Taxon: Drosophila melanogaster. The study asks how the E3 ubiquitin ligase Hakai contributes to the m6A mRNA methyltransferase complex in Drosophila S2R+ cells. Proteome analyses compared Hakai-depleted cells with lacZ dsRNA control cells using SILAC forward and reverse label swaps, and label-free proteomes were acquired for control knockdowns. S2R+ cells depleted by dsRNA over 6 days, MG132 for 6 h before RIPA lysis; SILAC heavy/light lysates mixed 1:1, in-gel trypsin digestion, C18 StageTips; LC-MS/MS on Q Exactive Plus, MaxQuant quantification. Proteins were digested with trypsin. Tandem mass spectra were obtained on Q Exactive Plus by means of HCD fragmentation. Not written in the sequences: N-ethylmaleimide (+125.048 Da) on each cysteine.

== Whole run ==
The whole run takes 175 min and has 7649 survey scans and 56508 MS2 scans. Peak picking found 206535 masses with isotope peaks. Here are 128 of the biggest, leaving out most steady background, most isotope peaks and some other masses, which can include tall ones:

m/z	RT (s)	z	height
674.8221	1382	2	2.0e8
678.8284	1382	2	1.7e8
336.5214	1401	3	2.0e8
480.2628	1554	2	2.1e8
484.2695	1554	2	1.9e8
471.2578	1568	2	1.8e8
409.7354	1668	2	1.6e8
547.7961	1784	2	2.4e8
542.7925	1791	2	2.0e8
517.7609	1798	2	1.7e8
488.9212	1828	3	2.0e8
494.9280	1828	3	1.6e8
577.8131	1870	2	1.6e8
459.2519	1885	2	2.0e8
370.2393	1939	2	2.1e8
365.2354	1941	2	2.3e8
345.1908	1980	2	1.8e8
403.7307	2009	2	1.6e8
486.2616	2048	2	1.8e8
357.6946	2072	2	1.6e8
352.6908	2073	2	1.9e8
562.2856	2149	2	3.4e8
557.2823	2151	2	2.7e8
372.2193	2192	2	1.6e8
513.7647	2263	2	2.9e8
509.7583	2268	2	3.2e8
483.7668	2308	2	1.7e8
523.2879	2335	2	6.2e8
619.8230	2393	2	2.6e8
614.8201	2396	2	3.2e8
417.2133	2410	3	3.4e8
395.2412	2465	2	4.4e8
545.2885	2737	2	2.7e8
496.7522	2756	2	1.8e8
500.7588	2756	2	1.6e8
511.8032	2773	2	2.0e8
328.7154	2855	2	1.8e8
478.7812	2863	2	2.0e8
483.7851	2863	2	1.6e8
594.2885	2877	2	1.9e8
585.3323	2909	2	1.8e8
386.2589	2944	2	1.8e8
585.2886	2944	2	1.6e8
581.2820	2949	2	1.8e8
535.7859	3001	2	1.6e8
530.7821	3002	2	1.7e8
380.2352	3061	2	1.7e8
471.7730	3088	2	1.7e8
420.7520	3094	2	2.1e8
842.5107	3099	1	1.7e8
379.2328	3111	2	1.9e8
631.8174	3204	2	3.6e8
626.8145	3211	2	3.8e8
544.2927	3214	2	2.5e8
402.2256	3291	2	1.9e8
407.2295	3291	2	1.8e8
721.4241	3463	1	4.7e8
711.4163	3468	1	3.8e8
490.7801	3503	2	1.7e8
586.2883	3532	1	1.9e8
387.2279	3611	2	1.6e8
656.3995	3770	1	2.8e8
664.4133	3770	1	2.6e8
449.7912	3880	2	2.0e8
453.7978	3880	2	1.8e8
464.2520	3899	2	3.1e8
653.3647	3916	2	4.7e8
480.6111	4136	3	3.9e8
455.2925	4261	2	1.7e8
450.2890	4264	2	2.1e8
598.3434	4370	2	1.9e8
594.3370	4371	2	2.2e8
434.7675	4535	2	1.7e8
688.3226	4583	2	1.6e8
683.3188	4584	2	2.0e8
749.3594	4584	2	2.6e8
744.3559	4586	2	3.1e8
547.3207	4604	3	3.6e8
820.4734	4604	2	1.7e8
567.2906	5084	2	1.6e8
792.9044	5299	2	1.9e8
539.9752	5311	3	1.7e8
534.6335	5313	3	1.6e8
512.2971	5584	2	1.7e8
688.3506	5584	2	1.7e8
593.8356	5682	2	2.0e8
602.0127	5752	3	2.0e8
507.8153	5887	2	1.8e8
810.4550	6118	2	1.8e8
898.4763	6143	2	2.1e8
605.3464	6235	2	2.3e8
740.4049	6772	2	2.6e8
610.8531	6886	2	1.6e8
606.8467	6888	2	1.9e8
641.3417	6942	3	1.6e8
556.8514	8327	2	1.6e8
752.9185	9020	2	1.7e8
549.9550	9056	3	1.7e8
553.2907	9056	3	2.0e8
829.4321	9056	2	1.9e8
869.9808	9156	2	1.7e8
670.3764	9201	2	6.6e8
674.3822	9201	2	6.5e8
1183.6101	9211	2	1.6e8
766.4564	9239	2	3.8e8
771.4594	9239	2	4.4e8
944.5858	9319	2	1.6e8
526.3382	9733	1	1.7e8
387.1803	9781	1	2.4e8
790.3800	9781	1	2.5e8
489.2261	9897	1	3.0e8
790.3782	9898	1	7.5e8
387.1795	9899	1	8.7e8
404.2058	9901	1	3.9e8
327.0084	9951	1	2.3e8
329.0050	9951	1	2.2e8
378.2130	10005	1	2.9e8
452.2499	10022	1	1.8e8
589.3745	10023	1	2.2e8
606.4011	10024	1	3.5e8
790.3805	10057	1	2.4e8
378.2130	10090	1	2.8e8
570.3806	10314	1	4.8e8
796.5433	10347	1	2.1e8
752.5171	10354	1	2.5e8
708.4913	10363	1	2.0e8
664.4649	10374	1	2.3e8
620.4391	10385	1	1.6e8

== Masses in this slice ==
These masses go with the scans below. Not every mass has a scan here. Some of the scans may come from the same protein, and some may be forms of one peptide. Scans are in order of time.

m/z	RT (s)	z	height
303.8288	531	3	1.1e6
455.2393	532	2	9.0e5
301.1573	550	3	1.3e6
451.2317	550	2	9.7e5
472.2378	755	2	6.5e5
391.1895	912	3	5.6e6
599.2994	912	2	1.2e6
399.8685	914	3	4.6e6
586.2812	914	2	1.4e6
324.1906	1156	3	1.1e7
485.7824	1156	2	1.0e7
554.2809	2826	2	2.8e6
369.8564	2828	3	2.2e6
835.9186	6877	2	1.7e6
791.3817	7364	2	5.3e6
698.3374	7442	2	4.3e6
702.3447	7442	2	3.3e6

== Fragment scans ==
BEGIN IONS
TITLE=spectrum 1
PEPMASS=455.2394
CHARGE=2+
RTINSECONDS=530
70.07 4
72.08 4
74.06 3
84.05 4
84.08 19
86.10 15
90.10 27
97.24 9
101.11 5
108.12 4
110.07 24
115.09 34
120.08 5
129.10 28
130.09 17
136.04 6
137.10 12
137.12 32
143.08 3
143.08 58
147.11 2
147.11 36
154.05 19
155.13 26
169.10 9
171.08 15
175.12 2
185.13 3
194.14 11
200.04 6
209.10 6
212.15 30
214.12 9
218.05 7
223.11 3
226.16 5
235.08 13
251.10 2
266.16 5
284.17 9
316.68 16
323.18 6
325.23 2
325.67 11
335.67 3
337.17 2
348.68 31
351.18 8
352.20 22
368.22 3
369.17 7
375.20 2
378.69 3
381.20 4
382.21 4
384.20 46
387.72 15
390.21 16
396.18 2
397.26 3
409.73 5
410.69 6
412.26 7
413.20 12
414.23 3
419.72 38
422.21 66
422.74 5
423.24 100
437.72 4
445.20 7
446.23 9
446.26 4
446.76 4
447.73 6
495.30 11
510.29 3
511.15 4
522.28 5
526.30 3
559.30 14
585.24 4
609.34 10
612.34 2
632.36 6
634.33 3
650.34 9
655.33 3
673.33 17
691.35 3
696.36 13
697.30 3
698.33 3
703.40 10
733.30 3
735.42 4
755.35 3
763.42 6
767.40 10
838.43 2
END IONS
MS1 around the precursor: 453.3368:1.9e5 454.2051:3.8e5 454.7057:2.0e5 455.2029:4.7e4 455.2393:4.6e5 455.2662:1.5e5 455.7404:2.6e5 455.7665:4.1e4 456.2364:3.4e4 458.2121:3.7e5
Ion assignments: 155.13 is y1, 212.15 is y2, 325.23 is y3, 412.26 is y4, 559.30 is y5, 696.36 is y6, 348.68 is y6^2, 767.40 is y7, 384.20 is y7^2, 838.43 is y8, 419.72 is y8^2, 143.08 is b2, 214.12 is b3, 351.18 is b4, 585.24 is b6, 698.33 is b7, 755.35 is b8, 137.12 is y1-H2O, 194.14 is y2-H2O, 495.30 is y5-CH4SO, 632.36 is y6-CH4SO, 316.68 is y6-CH4SO^2, 703.40 is y7-CH4SO, 352.20 is y7-CH4SO^2, 375.20 is y7-H2O^2, 387.72 is y8-CH4SO^2, 634.33 is b7-CH4SO, 691.35 is b8-CH4SO, 369.17 is b8-H2O^2, 115.09 is a2, 323.18 is a4, 423.24 is parent-CH4SO^2, 446.23 is parent-H2O^2, 86.10 is immonium L/I, 110.07 is immonium H
Leading candidate: AAAHM[+15.9949]SLGK[+8.0142]
Confidence in the match: secure
Runners-up: -

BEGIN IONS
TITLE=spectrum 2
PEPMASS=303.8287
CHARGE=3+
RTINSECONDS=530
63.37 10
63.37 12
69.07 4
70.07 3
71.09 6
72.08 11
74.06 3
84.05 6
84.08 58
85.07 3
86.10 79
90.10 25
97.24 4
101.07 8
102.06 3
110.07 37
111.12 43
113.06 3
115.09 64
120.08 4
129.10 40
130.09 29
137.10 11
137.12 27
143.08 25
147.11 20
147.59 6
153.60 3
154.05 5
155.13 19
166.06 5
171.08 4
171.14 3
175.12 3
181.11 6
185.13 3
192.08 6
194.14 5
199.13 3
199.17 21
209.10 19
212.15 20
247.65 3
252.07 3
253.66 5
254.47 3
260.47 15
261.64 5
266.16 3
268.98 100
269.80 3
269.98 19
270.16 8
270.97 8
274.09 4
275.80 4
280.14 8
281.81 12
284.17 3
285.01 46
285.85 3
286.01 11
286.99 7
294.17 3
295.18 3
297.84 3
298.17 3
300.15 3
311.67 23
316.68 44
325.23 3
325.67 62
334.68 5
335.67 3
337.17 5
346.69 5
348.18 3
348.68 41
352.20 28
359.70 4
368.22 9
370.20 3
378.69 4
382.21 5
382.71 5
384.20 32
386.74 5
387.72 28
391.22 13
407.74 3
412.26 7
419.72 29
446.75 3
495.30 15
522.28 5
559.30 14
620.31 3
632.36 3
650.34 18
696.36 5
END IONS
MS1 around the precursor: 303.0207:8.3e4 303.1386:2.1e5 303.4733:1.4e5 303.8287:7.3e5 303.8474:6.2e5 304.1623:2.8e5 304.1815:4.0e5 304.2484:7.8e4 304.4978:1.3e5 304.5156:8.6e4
The same neutral mass as scan 1, in a different charge state and at about the same time. Recurring here: that scan's y2, y3, y4, y5, y6, y6^2, y7^2 and y8^2.
Ion assignments: 155.13 is y1, 212.15 is y2, 325.23 is y3, 412.26 is y4, 559.30 is y5, 696.36 is y6, 348.68 is y6^2, 384.20 is y7^2, 419.72 is y8^2, 143.08 is b2, 137.12 is y1-H2O, 194.14 is y2-H2O, 495.30 is y5-CH4SO, 632.36 is y6-CH4SO, 316.68 is y6-CH4SO^2, 352.20 is y7-CH4SO^2, 387.72 is y8-CH4SO^2, 115.09 is a2, 280.14 is internal-AAH, 86.10 is immonium L/I, 110.07 is immonium H
Leading candidate: AAAHM[+15.9949]SLGK[+8.0142]
Confidence in the match: secure
Runners-up: -

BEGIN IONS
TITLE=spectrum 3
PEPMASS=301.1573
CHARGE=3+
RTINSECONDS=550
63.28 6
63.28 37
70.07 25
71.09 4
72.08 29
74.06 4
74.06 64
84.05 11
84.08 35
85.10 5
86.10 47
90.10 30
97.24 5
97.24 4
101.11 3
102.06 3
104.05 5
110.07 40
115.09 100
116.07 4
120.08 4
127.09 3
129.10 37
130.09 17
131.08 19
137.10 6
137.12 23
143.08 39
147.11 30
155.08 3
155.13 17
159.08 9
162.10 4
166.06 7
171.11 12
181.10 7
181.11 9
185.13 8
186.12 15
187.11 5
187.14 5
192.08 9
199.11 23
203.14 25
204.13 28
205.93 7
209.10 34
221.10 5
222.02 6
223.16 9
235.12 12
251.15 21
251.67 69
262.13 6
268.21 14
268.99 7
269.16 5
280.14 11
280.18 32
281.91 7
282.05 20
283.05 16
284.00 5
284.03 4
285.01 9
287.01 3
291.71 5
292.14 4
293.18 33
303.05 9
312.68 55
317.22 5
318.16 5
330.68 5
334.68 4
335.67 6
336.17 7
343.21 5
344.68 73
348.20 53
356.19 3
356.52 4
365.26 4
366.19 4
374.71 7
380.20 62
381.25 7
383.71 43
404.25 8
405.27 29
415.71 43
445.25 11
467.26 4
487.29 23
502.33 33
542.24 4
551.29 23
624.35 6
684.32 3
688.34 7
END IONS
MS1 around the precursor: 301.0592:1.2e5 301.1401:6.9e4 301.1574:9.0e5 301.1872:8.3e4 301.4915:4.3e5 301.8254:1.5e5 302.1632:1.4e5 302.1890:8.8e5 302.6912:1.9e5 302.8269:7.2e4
Relative to scan 1, the neutral mass is about 8.01 Da lighter. Shared peaks include that scan's b2. Moved by the same mass: that scan's y1 to 147.11, y2 to 204.13, y3 to 317.22, y4 to 404.25, y5 to 551.29.
Ion assignments: 147.11 is y1, 74.06 is y1^2, 204.13 is y2, 317.22 is y3, 404.25 is y4, 551.29 is y5, 688.34 is y6, 344.68 is y6^2, 380.20 is y7^2, 415.71 is y8^2, 143.08 is b2, 129.10 is y1-H2O, 130.09 is y1-NH3, 187.11 is y2-NH3, 487.29 is y5-CH4SO, 624.35 is y6-CH4SO, 312.68 is y6-CH4SO^2, 335.67 is y6-H2O^2, 348.20 is y7-CH4SO^2, 383.71 is y8-CH4SO^2, 115.09 is a2, 186.12 is a3, 280.14 is internal-AAH, 84.08 is immonium K-NH3, 86.10 is immonium L/I, 101.11 is immonium K, 104.05 is immonium M, 110.07 is immonium H
Leading candidate: AAAHM[+15.9949]SLGK
Confidence in the match: secure
Runners-up: -

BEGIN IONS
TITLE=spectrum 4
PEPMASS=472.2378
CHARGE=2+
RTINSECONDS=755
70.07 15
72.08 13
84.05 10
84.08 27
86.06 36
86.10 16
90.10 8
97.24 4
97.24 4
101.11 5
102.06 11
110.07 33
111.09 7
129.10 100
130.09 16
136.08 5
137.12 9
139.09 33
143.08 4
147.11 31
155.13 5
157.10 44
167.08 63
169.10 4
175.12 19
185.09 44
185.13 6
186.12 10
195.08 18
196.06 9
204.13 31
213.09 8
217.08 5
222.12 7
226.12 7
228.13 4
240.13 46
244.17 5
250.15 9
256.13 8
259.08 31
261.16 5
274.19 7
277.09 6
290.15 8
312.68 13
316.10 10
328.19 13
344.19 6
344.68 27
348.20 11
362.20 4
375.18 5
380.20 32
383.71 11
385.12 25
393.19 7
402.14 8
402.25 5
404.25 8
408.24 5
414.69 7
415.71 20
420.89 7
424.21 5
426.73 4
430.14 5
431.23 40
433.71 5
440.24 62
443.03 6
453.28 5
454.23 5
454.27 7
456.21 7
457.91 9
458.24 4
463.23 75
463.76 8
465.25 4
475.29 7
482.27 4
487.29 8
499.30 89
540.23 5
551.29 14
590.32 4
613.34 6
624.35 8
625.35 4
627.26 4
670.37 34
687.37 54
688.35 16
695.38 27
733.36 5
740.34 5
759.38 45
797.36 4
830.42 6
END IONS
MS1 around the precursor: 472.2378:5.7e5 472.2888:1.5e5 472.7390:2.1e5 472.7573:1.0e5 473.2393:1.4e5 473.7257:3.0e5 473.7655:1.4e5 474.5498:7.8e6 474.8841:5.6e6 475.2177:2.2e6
Against scan 3, this peptide measures about 42.01 Da heavier. Shared peaks include that scan's y1, y2, y4, y5, y6, y6^2, y7^2 and y8^2. Shifted by that mass: that scan's b2 to 185.09.
Ion assignments: 147.11 is y1, 204.13 is y2, 404.25 is y4, 551.29 is y5, 688.35 is y6, 344.68 is y6^2, 759.38 is y7, 380.20 is y7^2, 830.42 is y8, 415.71 is y8^2, 185.09 is b2, 256.13 is b3, 393.19 is b4, 540.23 is b5, 627.26 is b6, 740.34 is b7, 797.36 is b8, 129.10 is y1-H2O, 130.09 is y1-NH3, 186.12 is y2-H2O, 487.29 is y5-CH4SO, 624.35 is y6-CH4SO, 312.68 is y6-CH4SO^2, 695.38 is y7-CH4SO, 348.20 is y7-CH4SO^2, 383.71 is y8-CH4SO^2, 167.08 is b2-H2O, 375.18 is b4-H2O, 733.36 is b8-CH4SO, 86.06 is a1, 157.10 is a2, 228.13 is a3, 440.24 is parent-CH4SO^2, 463.23 is parent-H2O^2, 84.08 is immonium K-NH3, 86.10 is immonium L/I, 101.11 is immonium K, 110.07 is immonium H
Leading candidate: [+42.0106]-AAAHM[+15.9949]SLGK
Confidence in the match: favoured
Runners-up: -

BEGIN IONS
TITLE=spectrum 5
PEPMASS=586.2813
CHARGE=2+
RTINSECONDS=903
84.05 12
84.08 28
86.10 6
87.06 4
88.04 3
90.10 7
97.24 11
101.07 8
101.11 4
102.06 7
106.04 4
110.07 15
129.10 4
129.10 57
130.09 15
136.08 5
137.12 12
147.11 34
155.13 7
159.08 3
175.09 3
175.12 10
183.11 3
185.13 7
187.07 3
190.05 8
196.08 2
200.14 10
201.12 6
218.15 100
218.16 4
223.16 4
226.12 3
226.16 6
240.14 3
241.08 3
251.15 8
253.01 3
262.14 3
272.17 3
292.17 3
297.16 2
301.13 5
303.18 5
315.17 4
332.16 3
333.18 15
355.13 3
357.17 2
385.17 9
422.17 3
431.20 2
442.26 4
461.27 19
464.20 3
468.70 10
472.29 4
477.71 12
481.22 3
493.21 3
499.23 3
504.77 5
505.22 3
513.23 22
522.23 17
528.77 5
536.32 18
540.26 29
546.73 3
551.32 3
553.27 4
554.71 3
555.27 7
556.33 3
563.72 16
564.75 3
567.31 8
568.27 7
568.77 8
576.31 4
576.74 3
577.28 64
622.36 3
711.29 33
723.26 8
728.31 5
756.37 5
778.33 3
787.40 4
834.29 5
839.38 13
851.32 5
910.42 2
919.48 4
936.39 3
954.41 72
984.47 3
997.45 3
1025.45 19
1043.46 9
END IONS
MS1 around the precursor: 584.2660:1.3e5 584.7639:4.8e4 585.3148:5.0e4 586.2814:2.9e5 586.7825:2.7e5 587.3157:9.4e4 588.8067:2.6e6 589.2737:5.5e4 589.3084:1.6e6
Ion assignments: 147.11 is y1, 218.15 is y2, 333.18 is y3, 461.27 is y4, 787.40 is y7, 385.17 is b2, 711.29 is b5, 839.38 is b6, 954.41 is b7, 477.71 is b7^2, 1025.45 is b8, 513.23 is b8^2, 129.10 is y1-H2O, 130.09 is y1-NH3, 200.14 is y2-H2O, 201.12 is y2-NH3, 315.17 is y3-H2O, 468.70 is b7-H2O^2, 357.17 is a2, 997.45 is a8, 577.28 is parent-H2O^2, 159.08 is internal-DA-CO, 187.07 is internal-DA, 84.08 is immonium K-NH3, 87.06 is immonium N, 88.04 is immonium D, 101.11 is immonium K
Leading candidate: CRPNDKDAK
Confidence in the match: secure
Runners-up: -

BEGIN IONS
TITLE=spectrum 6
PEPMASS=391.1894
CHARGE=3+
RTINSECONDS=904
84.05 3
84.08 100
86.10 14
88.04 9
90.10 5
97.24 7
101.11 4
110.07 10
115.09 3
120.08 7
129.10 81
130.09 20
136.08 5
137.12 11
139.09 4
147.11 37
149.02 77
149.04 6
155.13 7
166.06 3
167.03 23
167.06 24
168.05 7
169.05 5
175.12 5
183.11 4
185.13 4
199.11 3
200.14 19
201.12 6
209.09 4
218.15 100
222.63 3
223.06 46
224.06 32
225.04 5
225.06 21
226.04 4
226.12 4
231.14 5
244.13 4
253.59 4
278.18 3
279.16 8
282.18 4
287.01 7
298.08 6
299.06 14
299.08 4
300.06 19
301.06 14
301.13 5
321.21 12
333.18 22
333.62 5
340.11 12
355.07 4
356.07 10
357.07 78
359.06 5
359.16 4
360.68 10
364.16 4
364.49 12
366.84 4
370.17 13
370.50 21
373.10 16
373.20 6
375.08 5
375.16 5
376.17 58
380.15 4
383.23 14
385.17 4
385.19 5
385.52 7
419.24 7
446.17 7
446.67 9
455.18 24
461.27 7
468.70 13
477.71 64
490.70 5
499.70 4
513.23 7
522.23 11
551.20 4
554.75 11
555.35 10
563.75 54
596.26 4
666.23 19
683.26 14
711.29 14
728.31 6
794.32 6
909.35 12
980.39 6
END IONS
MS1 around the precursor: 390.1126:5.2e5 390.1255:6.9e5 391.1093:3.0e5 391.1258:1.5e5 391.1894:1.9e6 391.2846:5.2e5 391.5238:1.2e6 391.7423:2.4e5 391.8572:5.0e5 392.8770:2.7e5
Same neutral mass as scan 5, in a different charge state and at about the same time. The peaks in common include that scan's b2, b5, b7^2, b8^2, y1, y2, y3 and y4.
Ion assignments: 147.11 is y1, 218.15 is y2, 333.18 is y3, 461.27 is y4, 231.14 is y4^2, 385.17 is b2, 596.26 is b4, 711.29 is b5, 477.71 is b7^2, 513.23 is b8^2, 129.10 is y1-H2O, 130.09 is y1-NH3, 200.14 is y2-H2O, 201.12 is y2-NH3, 222.63 is y4-NH3^2, 468.70 is b7-H2O^2, 385.19 is parent-H2O^3, 359.16 is internal-DKD, 84.08 is immonium K-NH3, 88.04 is immonium D, 101.11 is immonium K, 385.52 is parent-H2O^3 M+1
Leading candidate: CRPNDKDAK
Confidence in the match: secure
Runners-up: -

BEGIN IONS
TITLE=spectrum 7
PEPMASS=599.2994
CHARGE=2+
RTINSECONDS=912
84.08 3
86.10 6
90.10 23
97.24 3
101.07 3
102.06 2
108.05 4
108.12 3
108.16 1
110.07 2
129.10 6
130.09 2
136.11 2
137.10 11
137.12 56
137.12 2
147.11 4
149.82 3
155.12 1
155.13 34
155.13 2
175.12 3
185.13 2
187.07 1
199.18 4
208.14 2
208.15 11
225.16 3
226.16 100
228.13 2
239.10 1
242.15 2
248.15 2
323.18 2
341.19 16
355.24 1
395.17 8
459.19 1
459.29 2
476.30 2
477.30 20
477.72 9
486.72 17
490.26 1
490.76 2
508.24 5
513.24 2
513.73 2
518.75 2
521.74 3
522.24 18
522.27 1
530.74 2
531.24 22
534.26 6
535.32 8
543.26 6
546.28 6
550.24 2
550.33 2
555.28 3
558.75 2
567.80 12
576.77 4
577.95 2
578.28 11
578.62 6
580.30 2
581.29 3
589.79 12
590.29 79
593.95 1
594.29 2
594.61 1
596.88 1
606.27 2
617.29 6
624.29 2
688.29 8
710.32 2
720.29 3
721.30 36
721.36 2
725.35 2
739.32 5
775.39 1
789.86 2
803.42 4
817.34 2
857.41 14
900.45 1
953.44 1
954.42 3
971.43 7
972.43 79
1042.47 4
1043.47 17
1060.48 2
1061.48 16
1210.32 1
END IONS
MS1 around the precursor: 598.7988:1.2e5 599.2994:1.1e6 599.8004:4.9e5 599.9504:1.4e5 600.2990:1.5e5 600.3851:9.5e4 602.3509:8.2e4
Ion assignments: 155.13 is y1, 226.16 is y2, 341.19 is y3, 477.30 is y4, 803.42 is y7, 395.17 is b2, 606.27 is b4, 721.30 is b5, 857.41 is b6, 972.43 is b7, 486.72 is b7^2, 1043.47 is b8, 522.24 is b8^2, 137.12 is y1-H2O, 208.15 is y2-H2O, 323.18 is y3-H2O, 459.29 is y4-H2O, 954.42 is b7-H2O, 477.72 is b7-H2O^2, 590.29 is parent-H2O^2, 187.07 is internal-DA
Leading candidate: CR[+10.0083]PNDK[+8.0142]DAK[+8.0142]
Confidence in the match: secure
Runners-up: -

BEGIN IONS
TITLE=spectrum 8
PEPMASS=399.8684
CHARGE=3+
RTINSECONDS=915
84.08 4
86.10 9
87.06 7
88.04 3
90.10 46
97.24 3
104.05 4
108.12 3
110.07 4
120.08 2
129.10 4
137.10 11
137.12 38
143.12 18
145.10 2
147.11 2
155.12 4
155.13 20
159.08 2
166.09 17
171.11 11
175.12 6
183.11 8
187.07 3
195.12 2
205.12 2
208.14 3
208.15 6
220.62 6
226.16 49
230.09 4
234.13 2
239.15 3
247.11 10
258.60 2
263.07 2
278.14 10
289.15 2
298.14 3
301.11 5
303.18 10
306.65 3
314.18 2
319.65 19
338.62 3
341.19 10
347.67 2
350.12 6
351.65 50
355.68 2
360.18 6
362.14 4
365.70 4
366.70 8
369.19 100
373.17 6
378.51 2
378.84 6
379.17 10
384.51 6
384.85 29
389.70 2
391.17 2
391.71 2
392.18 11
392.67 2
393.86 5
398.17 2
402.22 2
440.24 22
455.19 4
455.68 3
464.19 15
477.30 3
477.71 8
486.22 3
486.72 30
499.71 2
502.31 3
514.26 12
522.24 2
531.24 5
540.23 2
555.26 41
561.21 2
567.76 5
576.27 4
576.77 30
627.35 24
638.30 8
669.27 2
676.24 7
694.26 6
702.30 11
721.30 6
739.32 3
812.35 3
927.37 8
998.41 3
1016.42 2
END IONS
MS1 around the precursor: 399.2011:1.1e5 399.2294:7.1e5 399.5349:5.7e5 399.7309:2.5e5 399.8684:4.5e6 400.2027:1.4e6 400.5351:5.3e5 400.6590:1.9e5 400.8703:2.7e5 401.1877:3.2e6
Ion assignments: 155.13 is y1, 226.16 is y2, 341.19 is y3, 477.30 is y4, 239.15 is y4^2, 402.22 is y7^2, 721.30 is b5, 486.72 is b7^2, 522.24 is b8^2, 137.12 is y1-H2O, 208.15 is y2-H2O, 477.71 is b7-H2O^2, 393.86 is parent-H2O^3, 87.06 is immonium N, 88.04 is immonium D
Leading candidate: CR[+10.0083]PNDK[+8.0142]DAK[+8.0142]
Confidence in the match: uncertain
Runners-up: -

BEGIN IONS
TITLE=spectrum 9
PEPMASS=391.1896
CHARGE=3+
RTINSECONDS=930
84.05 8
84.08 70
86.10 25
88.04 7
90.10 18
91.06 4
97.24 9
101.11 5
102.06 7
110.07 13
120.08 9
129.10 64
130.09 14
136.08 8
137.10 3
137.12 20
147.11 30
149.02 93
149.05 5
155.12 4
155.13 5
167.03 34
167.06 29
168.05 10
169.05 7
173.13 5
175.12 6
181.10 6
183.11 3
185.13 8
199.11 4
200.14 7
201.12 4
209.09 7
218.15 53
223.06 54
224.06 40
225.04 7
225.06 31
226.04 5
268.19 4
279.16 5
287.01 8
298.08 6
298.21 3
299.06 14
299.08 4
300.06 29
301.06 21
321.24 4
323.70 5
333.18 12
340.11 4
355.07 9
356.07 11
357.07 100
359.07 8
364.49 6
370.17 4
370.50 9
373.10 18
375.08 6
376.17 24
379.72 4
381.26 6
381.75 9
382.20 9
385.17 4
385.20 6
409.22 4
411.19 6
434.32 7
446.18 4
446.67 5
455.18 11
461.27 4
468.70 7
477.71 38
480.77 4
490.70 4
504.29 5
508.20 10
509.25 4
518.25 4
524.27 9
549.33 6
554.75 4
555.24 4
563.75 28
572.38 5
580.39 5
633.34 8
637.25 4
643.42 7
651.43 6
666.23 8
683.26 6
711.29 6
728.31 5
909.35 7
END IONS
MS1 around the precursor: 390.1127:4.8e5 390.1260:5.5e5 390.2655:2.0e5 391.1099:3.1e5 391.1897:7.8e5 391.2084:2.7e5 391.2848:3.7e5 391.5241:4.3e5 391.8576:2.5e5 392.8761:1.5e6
The same precursor as scan 6 and at about the same time. The peaks in common include scan 6's b2, b5, b7^2, y1, y2, y3 and y4.
Ion assignments: 147.11 is y1, 218.15 is y2, 333.18 is y3, 461.27 is y4, 385.17 is b2, 711.29 is b5, 477.71 is b7^2, 129.10 is y1-H2O, 130.09 is y1-NH3, 200.14 is y2-H2O, 201.12 is y2-NH3, 411.19 is b6-H2O^2, 468.70 is b7-H2O^2, 84.08 is immonium K-NH3, 88.04 is immonium D, 101.11 is immonium K
Leading candidate: CRPNDKDAK
Confidence in the match: probable
Runners-up: -

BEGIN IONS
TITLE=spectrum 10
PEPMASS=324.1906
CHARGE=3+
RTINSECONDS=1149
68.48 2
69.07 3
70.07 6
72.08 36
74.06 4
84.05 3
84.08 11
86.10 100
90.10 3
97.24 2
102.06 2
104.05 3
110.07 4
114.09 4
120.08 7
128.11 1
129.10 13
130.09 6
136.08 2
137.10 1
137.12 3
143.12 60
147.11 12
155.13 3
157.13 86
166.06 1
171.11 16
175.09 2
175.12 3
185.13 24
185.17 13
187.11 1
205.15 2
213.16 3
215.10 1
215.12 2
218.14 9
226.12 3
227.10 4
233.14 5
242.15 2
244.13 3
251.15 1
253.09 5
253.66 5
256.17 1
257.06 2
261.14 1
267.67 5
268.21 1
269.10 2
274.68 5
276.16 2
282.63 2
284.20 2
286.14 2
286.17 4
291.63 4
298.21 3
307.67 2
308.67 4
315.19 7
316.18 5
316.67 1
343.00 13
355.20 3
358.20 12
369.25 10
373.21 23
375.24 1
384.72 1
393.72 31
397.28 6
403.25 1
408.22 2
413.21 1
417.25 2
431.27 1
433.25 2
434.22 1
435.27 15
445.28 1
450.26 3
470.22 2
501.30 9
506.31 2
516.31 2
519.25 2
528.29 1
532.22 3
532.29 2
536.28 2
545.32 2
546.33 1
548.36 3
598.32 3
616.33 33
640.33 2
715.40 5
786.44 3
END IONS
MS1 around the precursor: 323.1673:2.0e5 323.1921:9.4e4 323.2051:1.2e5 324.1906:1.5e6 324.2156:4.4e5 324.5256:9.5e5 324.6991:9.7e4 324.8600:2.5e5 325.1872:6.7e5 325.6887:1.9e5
Ion assignments: 147.11 is y1, 74.06 is y1^2, 276.16 is y2, 373.21 is y3, 187.11 is y3^2, 501.30 is y4, 616.33 is y5, 308.67 is y5^2, 715.40 is y6, 358.20 is y6^2, 786.44 is y7, 393.72 is y7^2, 450.26 is y8^2, 185.13 is b2, 256.17 is b3, 129.10 is y1-H2O, 130.09 is y1-NH3, 355.20 is y3-H2O, 242.15 is y4-H2O^2, 598.32 is y5-H2O, 384.72 is y7-H2O^2, 157.13 is a2, 143.12 is internal-AV-CO, 171.11 is internal-AV, 215.10 is internal-VD, 227.10 is internal-PE, 244.13 is internal-DK, 284.20 is internal-IAV, 286.14 is internal-AVD, 470.22 is internal-DKPE, 70.07 is immonium P, 72.08 is immonium V, 84.05 is immonium E-H2O, 84.08 is immonium K-NH3, 86.10 is immonium L/I, 102.06 is immonium E
Leading candidate: AIAVDKPEK
Confidence in the match: secure
Runners-up: -

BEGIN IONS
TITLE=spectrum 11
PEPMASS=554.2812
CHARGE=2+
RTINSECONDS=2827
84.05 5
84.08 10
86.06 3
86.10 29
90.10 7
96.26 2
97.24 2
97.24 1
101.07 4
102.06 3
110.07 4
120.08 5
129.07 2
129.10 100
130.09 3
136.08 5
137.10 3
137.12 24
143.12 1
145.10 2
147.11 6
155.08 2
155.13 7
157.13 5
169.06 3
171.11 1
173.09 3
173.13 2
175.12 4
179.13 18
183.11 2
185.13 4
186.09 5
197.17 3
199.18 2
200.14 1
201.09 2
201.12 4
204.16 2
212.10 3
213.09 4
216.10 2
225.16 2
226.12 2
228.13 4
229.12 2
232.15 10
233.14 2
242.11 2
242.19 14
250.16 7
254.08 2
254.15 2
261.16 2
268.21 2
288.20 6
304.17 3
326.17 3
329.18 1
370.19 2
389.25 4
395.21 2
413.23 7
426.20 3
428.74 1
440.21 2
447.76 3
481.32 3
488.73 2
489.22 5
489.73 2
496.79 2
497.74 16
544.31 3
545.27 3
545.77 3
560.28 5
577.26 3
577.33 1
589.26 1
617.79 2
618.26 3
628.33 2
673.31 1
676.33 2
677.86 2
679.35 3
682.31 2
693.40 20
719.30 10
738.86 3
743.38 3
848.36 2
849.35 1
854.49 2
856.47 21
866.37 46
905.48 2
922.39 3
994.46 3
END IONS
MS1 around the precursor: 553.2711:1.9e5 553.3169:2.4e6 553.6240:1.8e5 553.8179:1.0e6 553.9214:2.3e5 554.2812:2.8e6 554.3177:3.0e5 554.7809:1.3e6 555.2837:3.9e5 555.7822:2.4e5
Ion assignments: 147.11 is y1, 261.16 is y2, 489.22 is y3, 618.26 is y4, 719.30 is y5, 866.37 is y6, 994.46 is y7, 497.74 is y7^2, 242.19 is b2, 389.25 is b3, 129.10 is y1-H2O, 130.09 is y1-NH3, 848.36 is y6-H2O, 849.35 is y6-NH3, 488.73 is y7-H2O^2, 225.16 is b2-NH3, 545.27 is parent-H2O^2, 545.77 is parent-NH3^2, 84.05 is immonium E-H2O, 84.08 is immonium K-NH3, 86.10 is immonium L/I, 102.06 is immonium E, 120.08 is immonium F
Leading candidate: LKFTECNK
Confidence in the match: secure
Runners-up: -

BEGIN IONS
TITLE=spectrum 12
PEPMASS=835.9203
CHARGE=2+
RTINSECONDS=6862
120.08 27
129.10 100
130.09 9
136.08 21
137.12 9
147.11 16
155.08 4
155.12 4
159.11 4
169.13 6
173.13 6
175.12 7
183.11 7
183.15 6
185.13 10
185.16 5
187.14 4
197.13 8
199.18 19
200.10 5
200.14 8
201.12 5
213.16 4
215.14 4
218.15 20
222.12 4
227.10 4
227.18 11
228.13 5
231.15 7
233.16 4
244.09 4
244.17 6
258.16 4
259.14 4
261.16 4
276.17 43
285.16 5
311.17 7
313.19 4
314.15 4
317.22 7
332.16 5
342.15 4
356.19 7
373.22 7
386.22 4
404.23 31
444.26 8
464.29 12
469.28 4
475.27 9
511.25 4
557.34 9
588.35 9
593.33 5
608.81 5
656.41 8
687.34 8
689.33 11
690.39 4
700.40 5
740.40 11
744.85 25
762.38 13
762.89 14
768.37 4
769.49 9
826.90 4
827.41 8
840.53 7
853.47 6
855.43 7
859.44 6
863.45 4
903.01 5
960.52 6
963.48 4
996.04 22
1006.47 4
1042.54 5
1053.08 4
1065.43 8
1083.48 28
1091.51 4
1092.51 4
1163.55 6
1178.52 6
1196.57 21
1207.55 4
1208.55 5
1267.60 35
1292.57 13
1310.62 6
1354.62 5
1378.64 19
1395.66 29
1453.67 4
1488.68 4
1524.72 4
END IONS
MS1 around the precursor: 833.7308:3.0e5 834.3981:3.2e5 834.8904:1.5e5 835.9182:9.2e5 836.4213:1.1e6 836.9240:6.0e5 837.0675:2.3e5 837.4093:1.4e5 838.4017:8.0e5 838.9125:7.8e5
Ion assignments: 147.11 is y1, 218.15 is y2, 317.22 is y3, 464.29 is y4, 593.33 is y5, 740.40 is y6, 855.43 is y7, 1083.48 is y8, 1196.57 is y9, 1267.60 is y10, 1395.66 is y11, 762.38 is y12^2, 276.17 is b2, 404.23 is b3, 475.27 is b4, 588.35 is b5, 1207.55 is b9, 1354.62 is b10, 1453.67 is b11, 1524.72 is b12, 129.10 is y1-H2O, 130.09 is y1-NH3, 200.14 is y2-H2O, 201.12 is y2-NH3, 1378.64 is y11-NH3, 689.33 is y11-H2O^2, 258.16 is b2-H2O, 259.14 is b2-NH3, 386.22 is b3-H2O, 827.41 is parent-NH3^2, 185.13 is internal-AL, 200.10 is internal-QA, 313.19 is internal-QAL, 314.15 is internal-LC-CO, 342.15 is internal-LC, 120.08 is immonium F, 762.89 is y12^2 M+1, 1208.55 is b9 M+1
Leading candidate: FKQALCDFEFVAK
Confidence in the match: secure
Runners-up: -

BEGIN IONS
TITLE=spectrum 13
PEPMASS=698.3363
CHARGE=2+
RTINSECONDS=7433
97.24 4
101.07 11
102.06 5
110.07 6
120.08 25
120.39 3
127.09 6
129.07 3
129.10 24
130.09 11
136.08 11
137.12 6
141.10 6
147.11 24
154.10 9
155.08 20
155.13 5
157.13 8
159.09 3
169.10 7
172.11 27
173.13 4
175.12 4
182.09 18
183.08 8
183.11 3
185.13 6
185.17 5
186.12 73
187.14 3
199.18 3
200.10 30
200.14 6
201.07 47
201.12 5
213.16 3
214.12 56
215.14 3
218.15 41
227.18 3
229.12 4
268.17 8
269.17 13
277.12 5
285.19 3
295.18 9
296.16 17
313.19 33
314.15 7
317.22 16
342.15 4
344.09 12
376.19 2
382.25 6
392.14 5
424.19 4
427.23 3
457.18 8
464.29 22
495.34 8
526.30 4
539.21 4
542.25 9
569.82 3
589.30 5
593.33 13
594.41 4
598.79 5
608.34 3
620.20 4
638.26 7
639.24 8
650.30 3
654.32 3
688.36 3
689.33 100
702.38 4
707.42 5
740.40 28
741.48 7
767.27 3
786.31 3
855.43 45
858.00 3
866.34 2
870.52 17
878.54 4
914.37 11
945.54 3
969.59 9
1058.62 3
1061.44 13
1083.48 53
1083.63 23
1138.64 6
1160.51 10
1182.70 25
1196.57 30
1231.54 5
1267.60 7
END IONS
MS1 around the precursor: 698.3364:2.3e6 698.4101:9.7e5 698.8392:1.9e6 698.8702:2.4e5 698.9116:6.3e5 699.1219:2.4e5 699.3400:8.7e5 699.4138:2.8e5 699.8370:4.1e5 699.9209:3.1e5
Relative to scan 12, this peptide measures about 275.17 Da lighter. The peaks in common include that scan's y3, y4, y5, y6, y7, y8, y9 and y10. Moved by the same mass: that scan's b4 to 200.10 (b2 here), b5 to 313.19 (b3 here).
Ion assignments: 147.11 is y1, 218.15 is y2, 317.22 is y3, 464.29 is y4, 593.33 is y5, 740.40 is y6, 855.43 is y7, 1083.48 is y8, 542.25 is y8^2, 1196.57 is y9, 598.79 is y9^2, 1267.60 is y10, 200.10 is b2, 313.19 is b3, 129.10 is y1-H2O, 130.09 is y1-NH3, 200.14 is y2-H2O, 201.12 is y2-NH3, 182.09 is b2-H2O, 183.08 is b2-NH3, 295.18 is b3-H2O, 296.16 is b3-NH3, 638.26 is b5-H2O, 639.24 is b5-NH3, 786.31 is b6-NH3, 914.37 is b7-H2O, 1061.44 is b8-H2O, 1160.51 is b9-H2O, 1231.54 is b10-H2O, 101.07 is a1, 172.11 is a2, 285.19 is a3, 689.33 is parent-H2O^2, 157.13 is internal-AL-CO, 185.13 is internal-AL, 277.12 is internal-FE, 314.15 is internal-LC-CO, 342.15 is internal-LC, 344.09 is internal-CD, 376.19 is internal-EFV, 392.14 is internal-DFE, 424.19 is internal-FEF, 457.18 is internal-LCD, 539.21 is internal-DFEF, 620.20 is internal-CDFE, 102.06 is immonium E, 120.08 is immonium F
Leading candidate: QALCDFEFVAK
Confidence in the match: secure
Runners-up: -

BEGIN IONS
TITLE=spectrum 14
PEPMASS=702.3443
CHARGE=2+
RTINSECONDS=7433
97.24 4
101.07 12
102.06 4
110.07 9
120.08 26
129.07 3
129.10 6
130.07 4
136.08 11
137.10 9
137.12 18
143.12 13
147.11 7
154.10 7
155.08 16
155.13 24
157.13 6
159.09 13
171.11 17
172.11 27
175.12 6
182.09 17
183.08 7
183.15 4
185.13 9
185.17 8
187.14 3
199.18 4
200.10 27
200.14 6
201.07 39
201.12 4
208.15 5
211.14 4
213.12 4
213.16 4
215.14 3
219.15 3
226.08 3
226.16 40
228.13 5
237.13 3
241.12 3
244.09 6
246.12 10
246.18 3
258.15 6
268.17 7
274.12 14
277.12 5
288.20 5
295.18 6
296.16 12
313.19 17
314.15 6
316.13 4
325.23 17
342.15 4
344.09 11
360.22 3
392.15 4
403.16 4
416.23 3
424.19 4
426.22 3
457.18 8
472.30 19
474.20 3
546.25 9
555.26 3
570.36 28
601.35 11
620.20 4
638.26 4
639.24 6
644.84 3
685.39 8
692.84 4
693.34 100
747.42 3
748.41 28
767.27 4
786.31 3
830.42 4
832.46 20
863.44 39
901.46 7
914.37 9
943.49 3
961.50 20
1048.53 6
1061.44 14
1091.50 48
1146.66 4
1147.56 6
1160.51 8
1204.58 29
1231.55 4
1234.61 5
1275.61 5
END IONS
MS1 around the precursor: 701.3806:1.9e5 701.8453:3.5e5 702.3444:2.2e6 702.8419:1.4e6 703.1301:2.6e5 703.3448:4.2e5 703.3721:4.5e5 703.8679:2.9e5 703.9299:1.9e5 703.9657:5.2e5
Relative to scan 13, the neutral mass is about 8.02 Da heavier. Shared peaks include that scan's b2 and b3. Moved by the same mass: scan 13's y1 to 155.13, y2 to 226.16, y3 to 325.23, y4 to 472.30, y5 to 601.35.
Ion assignments: 155.13 is y1, 226.16 is y2, 325.23 is y3, 472.30 is y4, 601.35 is y5, 748.41 is y6, 863.44 is y7, 1091.50 is y8, 546.25 is y8^2, 1204.58 is y9, 1275.61 is y10, 200.10 is b2, 313.19 is b3, 137.12 is y1-H2O, 208.15 is y2-H2O, 182.09 is b2-H2O, 183.08 is b2-NH3, 295.18 is b3-H2O, 296.16 is b3-NH3, 638.26 is b5-H2O, 639.24 is b5-NH3, 786.31 is b6-NH3, 914.37 is b7-H2O, 1061.44 is b8-H2O, 1160.51 is b9-H2O, 1231.55 is b10-H2O, 101.07 is a1, 172.11 is a2, 693.34 is parent-H2O^2, 143.12 is internal-VA-CO, 157.13 is internal-AL-CO, 171.11 is internal-VA, 185.13 is internal-AL, 277.12 is internal-FE, 314.15 is internal-LC-CO, 342.15 is internal-LC, 344.09 is internal-CD, 392.15 is internal-DFE, 424.19 is internal-FEF, 457.18 is internal-LCD, 620.20 is internal-CDFE, 102.06 is immonium E, 120.08 is immonium F
Leading candidate: QALCDFEFVAK[+8.0142]
Confidence in the match: secure
Runners-up: -

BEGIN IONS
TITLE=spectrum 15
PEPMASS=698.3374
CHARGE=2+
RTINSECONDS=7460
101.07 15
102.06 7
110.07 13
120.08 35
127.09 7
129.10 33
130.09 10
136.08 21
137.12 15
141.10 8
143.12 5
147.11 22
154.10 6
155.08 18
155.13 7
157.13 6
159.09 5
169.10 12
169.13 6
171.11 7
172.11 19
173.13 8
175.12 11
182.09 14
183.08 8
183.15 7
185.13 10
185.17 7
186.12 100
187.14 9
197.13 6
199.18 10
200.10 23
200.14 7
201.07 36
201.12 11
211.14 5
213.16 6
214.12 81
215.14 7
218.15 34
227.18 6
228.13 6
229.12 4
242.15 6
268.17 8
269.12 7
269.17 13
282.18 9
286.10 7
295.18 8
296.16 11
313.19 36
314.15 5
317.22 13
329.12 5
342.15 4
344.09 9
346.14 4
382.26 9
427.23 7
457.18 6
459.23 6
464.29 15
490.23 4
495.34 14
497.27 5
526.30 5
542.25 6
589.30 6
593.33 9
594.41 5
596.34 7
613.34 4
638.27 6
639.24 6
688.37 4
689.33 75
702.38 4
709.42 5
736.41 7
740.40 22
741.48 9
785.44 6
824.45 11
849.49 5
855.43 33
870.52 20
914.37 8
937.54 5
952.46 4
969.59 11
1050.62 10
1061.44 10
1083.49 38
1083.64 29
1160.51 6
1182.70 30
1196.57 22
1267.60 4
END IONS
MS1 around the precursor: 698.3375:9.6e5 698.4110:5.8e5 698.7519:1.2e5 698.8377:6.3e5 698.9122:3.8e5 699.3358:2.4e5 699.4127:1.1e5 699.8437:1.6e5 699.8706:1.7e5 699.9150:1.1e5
The same precursor as scan 13 and at about the same time. Recurring here: that scan's y4, y5, y6, y7, y8, y8^2, y9 and y10.
Ion assignments: 147.11 is y1, 218.15 is y2, 317.22 is y3, 464.29 is y4, 593.33 is y5, 740.40 is y6, 855.43 is y7, 1083.49 is y8, 542.25 is y8^2, 1196.57 is y9, 1267.60 is y10, 200.10 is b2, 313.19 is b3, 129.10 is y1-H2O, 130.09 is y1-NH3, 200.14 is y2-H2O, 201.12 is y2-NH3, 182.09 is b2-H2O, 183.08 is b2-NH3, 295.18 is b3-H2O, 296.16 is b3-NH3, 638.27 is b5-H2O, 639.24 is b5-NH3, 914.37 is b7-H2O, 1061.44 is b8-H2O, 1160.51 is b9-H2O, 101.07 is a1, 172.11 is a2, 689.33 is parent-H2O^2, 457.18 is internal-LCD, 102.06 is immonium E, 120.08 is immonium F
Leading candidate: QALCDFEFVAK
Confidence in the match: secure
Runners-up: -

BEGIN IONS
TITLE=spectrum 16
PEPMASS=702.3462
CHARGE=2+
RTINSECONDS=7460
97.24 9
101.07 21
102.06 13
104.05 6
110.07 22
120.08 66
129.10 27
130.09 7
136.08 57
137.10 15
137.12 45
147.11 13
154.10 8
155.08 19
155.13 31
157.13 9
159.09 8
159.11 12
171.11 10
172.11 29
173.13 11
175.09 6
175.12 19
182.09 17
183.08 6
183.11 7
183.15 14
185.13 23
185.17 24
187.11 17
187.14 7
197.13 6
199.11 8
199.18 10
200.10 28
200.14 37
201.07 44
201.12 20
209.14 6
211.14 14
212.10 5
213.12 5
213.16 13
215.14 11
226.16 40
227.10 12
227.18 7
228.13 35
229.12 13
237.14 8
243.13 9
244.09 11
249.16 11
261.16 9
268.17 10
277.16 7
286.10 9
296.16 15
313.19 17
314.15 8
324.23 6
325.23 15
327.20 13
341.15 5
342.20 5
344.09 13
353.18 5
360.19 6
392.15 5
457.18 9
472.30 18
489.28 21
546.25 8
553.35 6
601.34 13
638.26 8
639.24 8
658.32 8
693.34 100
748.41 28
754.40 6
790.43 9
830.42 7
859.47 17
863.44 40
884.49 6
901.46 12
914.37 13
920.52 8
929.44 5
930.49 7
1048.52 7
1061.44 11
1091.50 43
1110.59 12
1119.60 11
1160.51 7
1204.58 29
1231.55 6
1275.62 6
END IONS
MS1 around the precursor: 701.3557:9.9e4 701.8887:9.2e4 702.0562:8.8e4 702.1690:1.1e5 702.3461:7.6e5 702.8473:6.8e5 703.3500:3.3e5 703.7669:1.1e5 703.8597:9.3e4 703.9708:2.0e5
The same precursor as scan 14 and at about the same time. Shared peaks include that scan's y4, y5, y6, y7, y8, y8^2, y9 and y10.
Ion assignments: 155.13 is y1, 226.16 is y2, 325.23 is y3, 472.30 is y4, 601.34 is y5, 748.41 is y6, 863.44 is y7, 1091.50 is y8, 546.25 is y8^2, 1204.58 is y9, 1275.62 is y10, 200.10 is b2, 313.19 is b3, 137.12 is y1-H2O, 209.14 is y2-NH3, 182.09 is b2-H2O, 183.08 is b2-NH3, 296.16 is b3-NH3, 638.26 is b5-H2O, 639.24 is b5-NH3, 914.37 is b7-H2O, 1061.44 is b8-H2O, 1160.51 is b9-H2O, 1231.55 is b10-H2O, 101.07 is a1, 172.11 is a2, 693.34 is parent-H2O^2, 157.13 is internal-AL-CO, 171.11 is internal-VA, 185.13 is internal-AL, 344.09 is internal-CD, 392.15 is internal-DFE, 457.18 is internal-LCD, 102.06 is immonium E, 120.08 is immonium F
Leading candidate: QALCDFEFVAK[+8.0142]
Confidence in the match: secure
Runners-up: -

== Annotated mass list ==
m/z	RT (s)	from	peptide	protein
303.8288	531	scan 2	AAAHM[+15.9949]SLGK[+8.0142]	PpD3
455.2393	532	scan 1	AAAHM[+15.9949]SLGK[+8.0142]	PpD3
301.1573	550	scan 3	AAAHM[+15.9949]SLGK	PpD3
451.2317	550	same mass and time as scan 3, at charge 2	AAAHM[+15.9949]SLGK	PpD3
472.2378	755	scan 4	[+42.0106]-AAAHM[+15.9949]SLGK (uncertain)	PpD3, if the peptide is right
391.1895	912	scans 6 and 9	CRPNDKDAK	PpD3
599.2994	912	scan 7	CR[+10.0083]PNDK[+8.0142]DAK[+8.0142]	PpD3
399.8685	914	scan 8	CR[+10.0083]PNDK[+8.0142]DAK[+8.0142] (only a guess)	PpD3, if the peptide is right
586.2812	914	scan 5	CRPNDKDAK	PpD3
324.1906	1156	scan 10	AIAVDKPEK	PpD3
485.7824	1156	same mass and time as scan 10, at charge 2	AIAVDKPEK	PpD3
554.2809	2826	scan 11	LKFTECNK	PpD3
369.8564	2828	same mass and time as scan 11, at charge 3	LKFTECNK	PpD3
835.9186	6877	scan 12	FKQALCDFEFVAK	PpD3
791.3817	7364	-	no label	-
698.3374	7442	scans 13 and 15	QALCDFEFVAK	PpD3
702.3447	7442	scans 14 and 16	QALCDFEFVAK[+8.0142]	PpD3

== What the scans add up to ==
- Scans 1, 2, 3, 5, 6, 7, 9, 10, 11, 12, 13, 14, 15 and 16: 6 peptides of protein-serine/threonine phosphatase (PpD3, Q9VH81). These scans cover residues 124-162 and 172-180 of its 520 residues. Scans 4 and 8 may belong here too.